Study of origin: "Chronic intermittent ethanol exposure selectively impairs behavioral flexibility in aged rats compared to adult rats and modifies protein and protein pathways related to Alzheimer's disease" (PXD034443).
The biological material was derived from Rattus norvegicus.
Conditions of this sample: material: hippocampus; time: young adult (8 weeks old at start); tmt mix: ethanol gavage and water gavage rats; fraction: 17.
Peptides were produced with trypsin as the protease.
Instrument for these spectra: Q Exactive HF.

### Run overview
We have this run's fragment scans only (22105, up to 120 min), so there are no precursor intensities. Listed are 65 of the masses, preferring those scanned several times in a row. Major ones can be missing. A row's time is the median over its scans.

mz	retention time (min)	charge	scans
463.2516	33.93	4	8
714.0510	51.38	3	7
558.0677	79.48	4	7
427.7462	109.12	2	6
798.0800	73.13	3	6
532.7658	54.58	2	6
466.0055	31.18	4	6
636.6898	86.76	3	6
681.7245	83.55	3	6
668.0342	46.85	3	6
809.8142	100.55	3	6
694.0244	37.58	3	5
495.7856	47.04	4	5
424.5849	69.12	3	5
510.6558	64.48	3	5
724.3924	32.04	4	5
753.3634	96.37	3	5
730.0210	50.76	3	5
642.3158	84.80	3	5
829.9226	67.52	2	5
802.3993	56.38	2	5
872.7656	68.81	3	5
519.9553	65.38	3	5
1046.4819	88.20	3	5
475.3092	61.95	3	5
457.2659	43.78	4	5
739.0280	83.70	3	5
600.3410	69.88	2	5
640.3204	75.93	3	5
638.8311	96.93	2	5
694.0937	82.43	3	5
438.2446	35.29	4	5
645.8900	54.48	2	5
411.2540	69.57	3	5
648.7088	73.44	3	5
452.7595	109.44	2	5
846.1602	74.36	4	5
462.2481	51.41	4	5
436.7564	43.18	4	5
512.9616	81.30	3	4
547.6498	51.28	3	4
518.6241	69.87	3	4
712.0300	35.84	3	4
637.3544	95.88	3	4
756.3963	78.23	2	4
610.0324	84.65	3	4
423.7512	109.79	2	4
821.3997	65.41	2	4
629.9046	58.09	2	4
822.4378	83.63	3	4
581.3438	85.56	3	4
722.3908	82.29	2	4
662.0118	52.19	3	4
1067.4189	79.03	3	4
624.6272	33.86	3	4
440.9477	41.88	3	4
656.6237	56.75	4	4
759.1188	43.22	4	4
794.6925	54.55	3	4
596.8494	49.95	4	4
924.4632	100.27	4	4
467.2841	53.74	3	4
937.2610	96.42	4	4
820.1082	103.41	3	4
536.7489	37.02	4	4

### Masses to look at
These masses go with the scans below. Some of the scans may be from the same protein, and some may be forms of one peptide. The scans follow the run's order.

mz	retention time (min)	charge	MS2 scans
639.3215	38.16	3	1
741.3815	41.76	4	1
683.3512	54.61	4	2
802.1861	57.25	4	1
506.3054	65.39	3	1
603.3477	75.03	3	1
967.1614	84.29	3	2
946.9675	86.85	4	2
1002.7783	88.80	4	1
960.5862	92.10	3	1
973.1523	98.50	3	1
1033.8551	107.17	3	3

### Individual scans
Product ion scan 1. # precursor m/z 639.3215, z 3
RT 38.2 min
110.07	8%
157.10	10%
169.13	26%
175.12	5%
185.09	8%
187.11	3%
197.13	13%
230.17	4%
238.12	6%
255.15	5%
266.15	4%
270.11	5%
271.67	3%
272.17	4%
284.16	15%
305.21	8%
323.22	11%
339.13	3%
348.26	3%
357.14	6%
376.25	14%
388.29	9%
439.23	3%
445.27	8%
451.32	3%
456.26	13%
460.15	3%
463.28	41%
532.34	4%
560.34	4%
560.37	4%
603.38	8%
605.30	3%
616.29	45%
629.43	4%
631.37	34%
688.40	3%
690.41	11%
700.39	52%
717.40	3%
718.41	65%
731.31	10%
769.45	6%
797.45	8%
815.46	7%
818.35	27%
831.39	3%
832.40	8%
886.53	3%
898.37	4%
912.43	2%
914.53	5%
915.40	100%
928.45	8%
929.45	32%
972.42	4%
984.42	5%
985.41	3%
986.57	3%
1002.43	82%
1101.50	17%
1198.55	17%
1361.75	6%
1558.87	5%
Best match: [TMTpro]-ASPASPVSPSDC[Carbamidomethyl]PSPR
Assignment confidence: high
From: SAM and SH3 domain containing 1 (Sash1, A0A8I6GLI1)
Explained peaks:
175.12: y_1+
272.17: y_2+
456.26: y_4+
616.29: y_5+
731.31: y_6+
818.35: y_7+
915.40: y_8+
1002.43: y_9+
1101.50: y_10+
1198.55: y_11+
376.25: b_1+
463.28: b_2+
560.34: b_3+
631.37: b_4+
718.41: b_5+
815.46: b_6+
914.53: b_7+
255.15: y_2-NH3+
439.23: y_4-NH3+
898.37: y_8-NH3+
984.42: y_9-H2O+
985.41: y_9-NH3+
445.27: b_2-H2O+
700.39: b_5-H2O+
797.45: b_6-H2O+
348.26: a_1+
532.34: a_3+
603.38: a_4+
690.41: a_5+
886.53: a_7+
157.10: SP-CO internal
169.13: PV-CO internal
185.09: SP internal
187.11: VS internal
197.13: PV internal
266.15: SPV-H2O internal
284.16: SPV internal
460.15: PSDC[Carbamidomethyl] internal
305.21: tag ion

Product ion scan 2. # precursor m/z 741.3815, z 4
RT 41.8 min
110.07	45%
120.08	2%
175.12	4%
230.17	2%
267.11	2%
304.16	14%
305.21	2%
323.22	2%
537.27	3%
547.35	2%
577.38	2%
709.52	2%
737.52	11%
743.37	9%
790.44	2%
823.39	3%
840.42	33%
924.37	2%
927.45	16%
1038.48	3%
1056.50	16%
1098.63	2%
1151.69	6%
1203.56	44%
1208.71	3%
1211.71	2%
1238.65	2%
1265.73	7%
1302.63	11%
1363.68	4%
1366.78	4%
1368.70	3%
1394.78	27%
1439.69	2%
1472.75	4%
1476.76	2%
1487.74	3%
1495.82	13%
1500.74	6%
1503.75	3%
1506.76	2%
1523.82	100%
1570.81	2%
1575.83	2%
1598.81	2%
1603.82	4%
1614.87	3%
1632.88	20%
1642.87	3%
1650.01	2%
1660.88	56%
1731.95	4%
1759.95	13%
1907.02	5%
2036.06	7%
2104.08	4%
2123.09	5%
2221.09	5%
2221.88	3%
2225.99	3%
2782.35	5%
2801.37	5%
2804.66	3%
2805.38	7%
Best match: [TMTpro]-K[TMTpro]PSTEGGEEHVFESPPVQDER
Assignment confidence: high
From: SAM and SH3 domain containing 1 (Sash1, A0A8I6GLI1)
Explained peaks:
175.12: y_1+
304.16: y_2+
743.37: y_6+
840.42: y_7+
927.45: y_8+
1056.50: y_9+
1203.56: y_10+
1302.63: y_11+
1439.69: y_12+
2225.99: y_20+
737.52: b_1+
1151.69: b_5+
1208.71: b_6+
1265.73: b_7+
1394.78: b_8+
1523.82: b_9+
1660.88: b_10+
1759.95: b_11+
1907.02: b_12+
2036.06: b_13+
2123.09: b_14+
823.39: y_7-NH3+
1038.48: y_9-H2O+
1642.87: b_10-H2O+
709.52: a_1+
1366.78: a_8+
1495.82: a_9+
1632.88: a_10+
1731.95: a_11+
267.11: EH internal
537.27: PPVQD internal
110.07: H immonium
120.08: F immonium
305.21: tag ion

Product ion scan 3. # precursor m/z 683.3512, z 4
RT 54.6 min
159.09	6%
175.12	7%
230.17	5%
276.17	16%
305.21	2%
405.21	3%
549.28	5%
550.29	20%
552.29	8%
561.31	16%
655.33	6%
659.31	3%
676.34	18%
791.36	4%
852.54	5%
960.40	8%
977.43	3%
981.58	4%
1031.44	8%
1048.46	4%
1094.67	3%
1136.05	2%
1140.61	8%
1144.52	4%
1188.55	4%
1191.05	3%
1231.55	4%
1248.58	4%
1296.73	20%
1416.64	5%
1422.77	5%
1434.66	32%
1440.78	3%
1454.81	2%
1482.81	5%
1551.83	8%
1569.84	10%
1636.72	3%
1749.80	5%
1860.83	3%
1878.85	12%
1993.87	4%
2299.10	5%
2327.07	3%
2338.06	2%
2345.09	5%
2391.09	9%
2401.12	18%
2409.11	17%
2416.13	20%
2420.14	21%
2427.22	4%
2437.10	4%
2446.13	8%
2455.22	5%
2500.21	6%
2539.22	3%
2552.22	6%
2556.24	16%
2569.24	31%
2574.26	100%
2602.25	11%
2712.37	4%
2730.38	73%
Best match: [TMTpro]-K[TMTpro]DELSDWSLAGEDDRETR
Assignment confidence: high
From: RNA-binding protein FXR1 (Fxr1, Q5XI81)
Explained peaks:
175.12: y_1+
276.17: y_2+
405.21: y_3+
561.31: y_4+
676.34: y_5+
791.36: y_6+
977.43: y_8+
1048.46: y_9+
1248.58: y_11+
1434.66: y_12+
1636.72: y_14+
1749.80: y_15+
1878.85: y_16+
1993.87: y_17+
852.54: b_2+
981.58: b_3+
1094.67: b_4+
1296.73: b_6+
1482.81: b_7+
1569.84: b_8+
2455.22: b_16+
659.31: y_5-NH3+
960.40: y_8-NH3+
1031.44: y_9-NH3+
1144.52: y_10-NH3+
1231.55: y_11-NH3+
1416.64: y_12-H2O+
1860.83: y_16-H2O+
1551.83: b_8-H2O+
2539.22: b_17-NH3+
1454.81: a_7+
2427.22: a_16+
2730.38: parent+
159.09: W immonium
305.21: tag ion

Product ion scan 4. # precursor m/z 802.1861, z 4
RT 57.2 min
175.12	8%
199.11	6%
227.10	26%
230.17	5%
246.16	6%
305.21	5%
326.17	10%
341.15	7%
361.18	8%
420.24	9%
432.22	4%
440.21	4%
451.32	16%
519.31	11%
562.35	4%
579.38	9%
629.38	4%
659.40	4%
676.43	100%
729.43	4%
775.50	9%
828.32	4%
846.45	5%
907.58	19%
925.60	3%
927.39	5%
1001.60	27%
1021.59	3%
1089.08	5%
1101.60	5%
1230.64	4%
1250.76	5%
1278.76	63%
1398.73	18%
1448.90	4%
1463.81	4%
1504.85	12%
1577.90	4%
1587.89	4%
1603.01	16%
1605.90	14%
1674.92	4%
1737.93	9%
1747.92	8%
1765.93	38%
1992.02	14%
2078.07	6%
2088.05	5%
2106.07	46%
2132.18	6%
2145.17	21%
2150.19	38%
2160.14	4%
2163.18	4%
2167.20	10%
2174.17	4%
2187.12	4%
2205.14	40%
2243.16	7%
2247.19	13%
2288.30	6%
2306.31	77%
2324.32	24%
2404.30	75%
Best match: [TMTpro]-DVPTEK[TMTpro]PETC[Carbamidomethyl]PENVPEVPQK[TMTpro]
Assignment confidence: high
From: SAM and SH3 domain containing 1 (Sash1, A0A8I6GLI1)
Explained peaks:
451.32: y_1+
579.38: y_2+
676.43: y_3+
775.50: y_4+
1001.60: y_6+
420.24: b_1+
519.31: b_2+
846.45: b_5+
1278.76: b_6+
1504.85: b_8+
1605.90: b_9+
1765.93: b_10+
1992.02: b_12+
2106.07: b_13+
2205.14: b_14+
562.35: y_2-NH3+
659.40: y_3-NH3+
1587.89: b_9-H2O+
1747.92: b_10-H2O+
2088.05: b_13-H2O+
2187.12: b_14-H2O+
1250.76: a_6+
1577.90: a_9+
1737.93: a_10+
2078.07: a_13+
199.11: PT internal
227.10: PE internal
326.17: VPE internal
341.15: PEN internal
440.21: PENV internal
305.21: tag ion

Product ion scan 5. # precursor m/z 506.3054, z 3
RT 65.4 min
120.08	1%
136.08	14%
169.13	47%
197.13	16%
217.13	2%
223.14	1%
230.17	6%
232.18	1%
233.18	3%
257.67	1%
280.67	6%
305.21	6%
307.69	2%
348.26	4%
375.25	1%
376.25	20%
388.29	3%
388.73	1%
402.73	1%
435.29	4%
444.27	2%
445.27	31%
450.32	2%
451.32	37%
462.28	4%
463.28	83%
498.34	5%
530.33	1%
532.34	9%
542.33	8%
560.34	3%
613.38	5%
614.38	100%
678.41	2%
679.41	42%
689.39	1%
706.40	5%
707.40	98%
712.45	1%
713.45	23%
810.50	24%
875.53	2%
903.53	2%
Best match: [TMTpro]-ASPFPVYK[TMTpro]
Assignment confidence: high
From: Contactin-1 (Cntn1, Q63198)
Explained peaks:
451.32: y_1+
614.38: y_2+
307.69: y_2++
713.45: y_3+
810.50: y_4+
376.25: b_1+
463.28: b_2+
560.34: b_3+
707.40: b_4+
903.53: b_6+
445.27: b_2-H2O+
542.33: b_3-H2O+
689.39: b_4-H2O+
348.26: a_1+
435.29: a_2+
532.34: a_3+
679.41: a_4+
875.53: a_6+
169.13: PV-CO internal
197.13: PV internal
120.08: F immonium
136.08: Y immonium
305.21: tag ion

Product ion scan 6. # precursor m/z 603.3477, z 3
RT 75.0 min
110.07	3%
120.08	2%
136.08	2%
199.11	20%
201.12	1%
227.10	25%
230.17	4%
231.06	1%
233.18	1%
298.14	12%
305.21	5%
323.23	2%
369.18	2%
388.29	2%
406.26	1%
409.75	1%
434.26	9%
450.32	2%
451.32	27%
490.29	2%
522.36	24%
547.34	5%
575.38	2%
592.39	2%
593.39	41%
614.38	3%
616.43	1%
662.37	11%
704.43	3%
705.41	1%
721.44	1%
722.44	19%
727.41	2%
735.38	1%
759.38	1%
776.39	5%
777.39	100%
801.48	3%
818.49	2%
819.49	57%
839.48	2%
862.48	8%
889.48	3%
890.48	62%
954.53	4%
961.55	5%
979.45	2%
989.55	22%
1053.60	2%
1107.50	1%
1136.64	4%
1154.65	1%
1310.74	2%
Best match: [TMTpro]-ELDDLVPEAAK[TMTpro]
Assignment confidence: high
From: SWI/SNF related, matrix associated, actin dependent regulator of chromatin, subfamily c, member 2 (Smarcc2, D4A510)
Explained peaks:
451.32: y_1+
522.36: y_2+
593.39: y_3+
722.44: y_4+
819.49: y_5+
434.26: b_1+
547.34: b_2+
662.37: b_3+
777.39: b_4+
890.48: b_5+
989.55: b_6+
575.38: y_3-H2O+
704.43: y_4-H2O+
705.41: y_4-NH3+
801.48: y_5-H2O+
759.38: b_4-H2O+
406.26: a_1+
862.48: a_5+
961.55: a_6+
199.11: PE-CO internal
227.10: PE internal
231.06: DD internal
298.14: PEA internal
369.18: PEAA internal
305.21: tag ion

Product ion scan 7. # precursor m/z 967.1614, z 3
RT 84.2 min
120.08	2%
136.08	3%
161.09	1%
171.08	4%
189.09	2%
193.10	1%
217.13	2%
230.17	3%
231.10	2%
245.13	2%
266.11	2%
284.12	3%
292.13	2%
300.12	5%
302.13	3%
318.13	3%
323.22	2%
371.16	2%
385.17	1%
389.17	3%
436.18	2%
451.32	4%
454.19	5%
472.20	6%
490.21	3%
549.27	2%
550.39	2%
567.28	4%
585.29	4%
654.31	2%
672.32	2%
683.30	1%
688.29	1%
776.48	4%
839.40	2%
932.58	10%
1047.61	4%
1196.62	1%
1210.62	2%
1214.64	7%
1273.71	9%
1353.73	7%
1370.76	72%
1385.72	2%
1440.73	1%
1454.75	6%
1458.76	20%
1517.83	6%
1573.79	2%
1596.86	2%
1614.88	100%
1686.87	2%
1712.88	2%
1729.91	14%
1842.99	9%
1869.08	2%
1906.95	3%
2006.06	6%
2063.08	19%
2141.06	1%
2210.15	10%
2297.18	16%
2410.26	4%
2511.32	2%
Best match: STEATLSFGYLDPFPPEDRPEVK[TMTpro]
Assignment confidence: high
From: Contactin-1 (Cntn1, Q63198)
Explained peaks:
451.32: y_1+
550.39: y_2+
776.48: y_4+
932.58: y_5+
1047.61: y_6+
1273.71: y_8+
1370.76: y_9+
1517.83: y_10+
1614.88: y_11+
1729.91: y_12+
1842.99: y_13+
2006.06: y_14+
2063.08: y_15+
2210.15: y_16+
2297.18: y_17+
2410.26: y_18+
2511.32: y_19+
189.09: b_2+
318.13: b_3+
389.17: b_4+
490.21: b_5+
1353.73: y_9-NH3+
1596.86: y_11-H2O+
1712.88: y_12-NH3+
171.08: b_2-H2O+
300.12: b_3-H2O+
371.16: b_4-H2O+
472.20: b_5-H2O+
585.29: b_6-H2O+
672.32: b_7-H2O+
161.09: a_2+
217.13: PF-CO internal
231.10: TE internal
245.13: PF internal
284.12: TEA-H2O internal
292.13: SFG internal
302.13: TEA internal
683.30: PFPPED internal
120.08: F immonium
136.08: Y immonium

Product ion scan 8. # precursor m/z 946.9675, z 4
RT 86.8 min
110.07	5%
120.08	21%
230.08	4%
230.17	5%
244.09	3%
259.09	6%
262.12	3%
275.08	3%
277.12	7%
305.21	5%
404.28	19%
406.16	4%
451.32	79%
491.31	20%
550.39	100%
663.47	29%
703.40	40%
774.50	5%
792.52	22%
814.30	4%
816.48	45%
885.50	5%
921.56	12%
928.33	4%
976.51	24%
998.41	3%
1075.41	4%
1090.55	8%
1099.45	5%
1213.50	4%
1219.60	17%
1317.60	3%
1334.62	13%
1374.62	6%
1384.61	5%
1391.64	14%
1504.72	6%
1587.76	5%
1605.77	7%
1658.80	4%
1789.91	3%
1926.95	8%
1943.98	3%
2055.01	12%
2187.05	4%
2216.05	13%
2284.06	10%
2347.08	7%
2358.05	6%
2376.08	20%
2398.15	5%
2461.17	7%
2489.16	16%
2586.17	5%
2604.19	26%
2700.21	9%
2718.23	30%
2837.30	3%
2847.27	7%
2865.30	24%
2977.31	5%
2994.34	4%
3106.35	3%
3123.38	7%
Best match: [TMTpro]-VSPDLC[Carbamidomethyl]NEDGLTALHQC[Carbamidomethyl]C[Carbamidomethyl]IDNFEEIVK[TMTpro]
Assignment confidence: high
From: Protein phosphatase 1 regulatory inhibitor subunit 16B (Ppp1r16b, D4AA72)
Explained peaks:
451.32: y_1+
550.39: y_2+
663.47: y_3+
792.52: y_4+
921.56: y_5+
404.28: b_1+
491.31: b_2+
703.40: b_4+
816.48: b_5+
976.51: b_6+
1090.55: b_7+
1219.60: b_8+
1334.62: b_9+
1391.64: b_10+
1504.72: b_11+
1605.77: b_12+
1789.91: b_14+
1926.95: b_15+
2055.01: b_16+
774.50: y_4-H2O+
1317.60: b_9-NH3+
1374.62: b_10-NH3+
1587.76: b_12-H2O+
1658.80: b_13-H2O+
2358.05: b_18-NH3+
2586.17: b_20-NH3+
2700.21: b_21-NH3+
2847.27: b_22-NH3+
230.08: DN internal
244.09: NE internal
259.09: EE internal
262.12: NF internal
275.08: C[Carbamidomethyl]N internal
277.12: FE internal
406.16: FEE internal
110.07: H immonium
120.08: F immonium
305.21: tag ion

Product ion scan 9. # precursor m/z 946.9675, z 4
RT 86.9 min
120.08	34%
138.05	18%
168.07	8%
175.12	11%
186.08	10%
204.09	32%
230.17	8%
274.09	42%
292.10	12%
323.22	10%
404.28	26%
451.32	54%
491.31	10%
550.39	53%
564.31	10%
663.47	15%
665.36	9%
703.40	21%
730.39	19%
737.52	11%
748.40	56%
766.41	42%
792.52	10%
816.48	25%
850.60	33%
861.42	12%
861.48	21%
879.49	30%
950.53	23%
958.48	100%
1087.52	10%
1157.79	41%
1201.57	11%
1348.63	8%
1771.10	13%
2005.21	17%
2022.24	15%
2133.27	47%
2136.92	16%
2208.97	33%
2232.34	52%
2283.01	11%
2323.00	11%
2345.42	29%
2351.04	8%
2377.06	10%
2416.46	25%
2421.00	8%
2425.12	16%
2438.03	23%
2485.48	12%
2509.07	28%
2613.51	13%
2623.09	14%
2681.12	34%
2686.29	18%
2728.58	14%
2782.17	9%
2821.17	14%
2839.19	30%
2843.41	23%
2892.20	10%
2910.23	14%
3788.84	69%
The same precursor as scan 8 and at about the same time. The peaks in common include scan 8's b_1+, b_2+, b_4+, b_5+, y_1+, y_2+, y_3+ and y_4+.
Best match: [TMTpro]-VSPDLC[Carbamidomethyl]NEDGLTALHQC[Carbamidomethyl]C[Carbamidomethyl]IDNFEEIVK[TMTpro]
Assignment confidence: fairly high
From: Protein phosphatase 1 regulatory inhibitor subunit 16B (Ppp1r16b, D4AA72)
Explained peaks:
451.32: y_1+
550.39: y_2+
663.47: y_3+
792.52: y_4+
404.28: b_1+
491.31: b_2+
703.40: b_4+
816.48: b_5+
120.08: F immonium

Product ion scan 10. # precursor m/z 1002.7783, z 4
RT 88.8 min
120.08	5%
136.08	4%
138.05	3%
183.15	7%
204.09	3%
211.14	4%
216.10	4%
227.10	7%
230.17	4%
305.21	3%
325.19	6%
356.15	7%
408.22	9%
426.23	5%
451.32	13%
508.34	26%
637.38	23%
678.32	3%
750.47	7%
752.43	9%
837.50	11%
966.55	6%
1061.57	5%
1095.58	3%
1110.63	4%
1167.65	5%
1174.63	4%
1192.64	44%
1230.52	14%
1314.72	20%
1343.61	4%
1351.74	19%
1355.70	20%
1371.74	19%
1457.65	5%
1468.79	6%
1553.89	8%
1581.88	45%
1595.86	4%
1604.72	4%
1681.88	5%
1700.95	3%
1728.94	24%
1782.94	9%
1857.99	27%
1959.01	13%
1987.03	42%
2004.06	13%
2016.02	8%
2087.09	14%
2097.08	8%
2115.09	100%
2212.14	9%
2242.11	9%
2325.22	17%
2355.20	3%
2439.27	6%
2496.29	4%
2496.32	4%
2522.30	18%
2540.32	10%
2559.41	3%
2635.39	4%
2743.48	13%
Best match: [TMTpro]-EEDK[TMTpro]GFGPIFEEQPINTIYPEESLEGK[TMTpro]
Assignment confidence: high
From: Contactin-1 (Cntn1, Q63198)
Explained peaks:
451.32: y_1+
508.34: y_2+
637.38: y_3+
750.47: y_4+
837.50: y_5+
966.55: y_6+
1095.58: y_7+
1192.64: y_8+
1355.70: y_9+
678.32: b_3+
1110.63: b_4+
1167.65: b_5+
1314.72: b_6+
1371.74: b_7+
1468.79: b_8+
1581.88: b_9+
1728.94: b_10+
1857.99: b_11+
1987.03: b_12+
2115.09: b_13+
2212.14: b_14+
2325.22: b_15+
2439.27: b_16+
2540.32: b_17+
1174.63: y_8-H2O+
2004.06: y_15-H2O+
2097.08: b_13-H2O+
2522.30: b_17-H2O+
2635.39: b_18-H2O+
1553.89: a_9+
1700.95: a_10+
2087.09: a_13+
183.15: PI-CO internal
211.14: PI internal
216.10: NT internal
227.10: PE internal
325.19: PIN internal
356.15: PEE internal
426.23: PINT internal
752.43: DK[TMTpro]GF internal
120.08: F immonium
136.08: Y immonium
305.21: tag ion

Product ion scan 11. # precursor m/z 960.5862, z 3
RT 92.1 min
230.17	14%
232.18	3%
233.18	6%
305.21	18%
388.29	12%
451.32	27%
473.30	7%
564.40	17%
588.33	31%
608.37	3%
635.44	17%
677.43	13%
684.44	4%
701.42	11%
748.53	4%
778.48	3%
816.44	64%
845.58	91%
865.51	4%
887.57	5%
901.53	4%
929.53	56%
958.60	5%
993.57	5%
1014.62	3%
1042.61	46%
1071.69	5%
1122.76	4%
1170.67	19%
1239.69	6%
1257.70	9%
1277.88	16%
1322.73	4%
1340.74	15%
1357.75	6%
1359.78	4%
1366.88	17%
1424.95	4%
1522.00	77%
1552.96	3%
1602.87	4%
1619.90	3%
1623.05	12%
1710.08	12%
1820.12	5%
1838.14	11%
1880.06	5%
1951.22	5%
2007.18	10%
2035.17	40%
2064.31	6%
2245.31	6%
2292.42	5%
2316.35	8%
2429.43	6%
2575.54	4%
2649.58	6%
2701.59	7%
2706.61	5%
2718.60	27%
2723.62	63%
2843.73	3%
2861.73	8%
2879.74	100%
Best match: [TMTpro]-PADLDLIQSTPFK[TMTpro]PLALK[TMTpro]
Assignment confidence: high
From: Mitochondrial fission factor (Mff, Q4KM98)
Explained peaks:
451.32: y_1+
564.40: y_2+
635.44: y_3+
748.53: y_4+
845.58: y_5+
1277.88: y_6+
1424.95: y_7+
1522.00: y_8+
1623.05: y_9+
1710.08: y_10+
1838.14: y_11+
1951.22: y_12+
2064.31: y_13+
2292.42: y_15+
473.30: b_2+
588.33: b_3+
701.42: b_4+
816.44: b_5+
929.53: b_6+
1042.61: b_7+
1170.67: b_8+
1257.70: b_9+
1602.87: b_12+
2035.17: b_13+
2245.31: b_15+
2316.35: b_16+
2429.43: b_17+
1820.12: y_11-H2O+
1239.69: b_9-H2O+
1340.74: b_10-H2O+
901.53: a_6+
1014.62: a_7+
2007.18: a_13+
2879.74: parent+
677.43: PFK[TMTpro] internal
778.48: TPFK[TMTpro] internal
887.57: PFK[TMTpro]PL internal
958.60: PFK[TMTpro]PLA internal
305.21: tag ion

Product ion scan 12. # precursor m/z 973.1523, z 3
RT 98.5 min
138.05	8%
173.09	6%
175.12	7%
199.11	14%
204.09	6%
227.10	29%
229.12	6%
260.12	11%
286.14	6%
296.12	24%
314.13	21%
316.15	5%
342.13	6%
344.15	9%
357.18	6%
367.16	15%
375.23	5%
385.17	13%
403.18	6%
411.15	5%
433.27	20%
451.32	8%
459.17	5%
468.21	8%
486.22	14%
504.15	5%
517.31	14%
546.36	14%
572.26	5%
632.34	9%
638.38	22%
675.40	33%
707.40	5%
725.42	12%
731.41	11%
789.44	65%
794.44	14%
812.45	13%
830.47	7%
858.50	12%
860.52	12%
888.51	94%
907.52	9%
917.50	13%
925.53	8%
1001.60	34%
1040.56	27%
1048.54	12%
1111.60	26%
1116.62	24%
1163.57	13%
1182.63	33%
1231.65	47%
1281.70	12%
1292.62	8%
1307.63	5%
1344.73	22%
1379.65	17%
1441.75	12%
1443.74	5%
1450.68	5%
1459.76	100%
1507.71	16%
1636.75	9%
Best match: [TMTpro]-YGISSLDAAVEGASEDMSVVDAASLR
Assignment confidence: high
From: Mitochondrial fission factor (Mff, Q4KM98)
Explained peaks:
175.12: y_1+
375.23: y_3+
517.31: y_5+
632.34: y_6+
731.41: y_7+
830.47: y_8+
917.50: y_9+
1048.54: y_10+
1163.57: y_11+
1292.62: y_12+
1379.65: y_13+
1450.68: y_14+
1507.71: y_15+
1636.75: y_16+
638.38: b_3+
725.42: b_4+
812.45: b_5+
925.53: b_6+
1040.56: b_7+
1111.60: b_8+
1182.63: b_9+
1281.70: b_10+
707.40: b_4-H2O+
794.44: b_5-H2O+
907.52: b_6-H2O+
286.14: VEG internal
316.15: SLD internal
357.18: DAAV internal
403.18: SSLD internal

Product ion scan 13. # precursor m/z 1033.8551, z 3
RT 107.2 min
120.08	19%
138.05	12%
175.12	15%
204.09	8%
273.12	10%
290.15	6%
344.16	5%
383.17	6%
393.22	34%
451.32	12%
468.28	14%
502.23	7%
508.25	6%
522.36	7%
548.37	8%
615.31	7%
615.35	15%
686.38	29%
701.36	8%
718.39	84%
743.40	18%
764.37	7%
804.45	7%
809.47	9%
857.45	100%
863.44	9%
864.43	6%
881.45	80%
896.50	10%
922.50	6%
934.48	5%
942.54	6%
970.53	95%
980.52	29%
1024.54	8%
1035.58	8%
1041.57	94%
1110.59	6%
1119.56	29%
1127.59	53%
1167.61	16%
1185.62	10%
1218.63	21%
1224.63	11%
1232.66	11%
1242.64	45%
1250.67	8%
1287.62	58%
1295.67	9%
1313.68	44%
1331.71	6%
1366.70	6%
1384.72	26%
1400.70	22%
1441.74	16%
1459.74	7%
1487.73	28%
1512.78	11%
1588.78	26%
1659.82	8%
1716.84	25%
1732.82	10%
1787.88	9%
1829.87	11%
Best match: not identified

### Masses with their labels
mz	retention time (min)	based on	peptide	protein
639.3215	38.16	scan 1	[TMTpro]-ASPASPVSPSDC[Carbamidomethyl]PSPR	Sash1
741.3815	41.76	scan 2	[TMTpro]-K[TMTpro]PSTEGGEEHVFESPPVQDER	Sash1
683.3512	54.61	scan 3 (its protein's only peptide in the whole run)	[TMTpro]-K[TMTpro]DELSDWSLAGEDDRETR	Fxr1 (rests on one peptide)
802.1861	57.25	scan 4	[TMTpro]-DVPTEK[TMTpro]PETC[Carbamidomethyl]PENVPEVPQK[TMTpro]	Sash1
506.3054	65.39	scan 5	[TMTpro]-ASPFPVYK[TMTpro]	Cntn1
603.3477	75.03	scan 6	[TMTpro]-ELDDLVPEAAK[TMTpro]	Smarcc2
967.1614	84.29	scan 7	STEATLSFGYLDPFPPEDRPEVK[TMTpro]	Cntn1
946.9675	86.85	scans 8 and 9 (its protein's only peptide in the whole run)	[TMTpro]-VSPDLC[Carbamidomethyl]NEDGLTALHQC[Carbamidomethyl]C[Carbamidomethyl]IDNFEEIVK[TMTpro]	Ppp1r16b (rests on one peptide)
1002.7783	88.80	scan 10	[TMTpro]-EEDK[TMTpro]GFGPIFEEQPINTIYPEESLEGK[TMTpro]	Cntn1
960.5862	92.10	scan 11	[TMTpro]-PADLDLIQSTPFK[TMTpro]PLALK[TMTpro]	Mff
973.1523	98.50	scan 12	[TMTpro]-YGISSLDAAVEGASEDMSVVDAASLR	Mff
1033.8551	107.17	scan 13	unknown	-

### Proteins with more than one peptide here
- Scans 1, 2 and 4: 3 peptides of SAM and SH3 domain containing 1 (Sash1, A0A8I6GLI1). These scans cover residues 280-300, 1010-1029 and 1174-1189 of its 1397 residues.
- Scans 5, 7 and 10: 3 peptides of Contactin-1 (Cntn1, Q63198). These scans cover residues 34-60, 69-76 and 125-147 of its 1021 residues.
- Scans 11 and 12: 2 peptides of Mitochondrial fission factor (Mff, Q4KM98). These scans cover residues 71-88 and 148-173 of its 218 residues.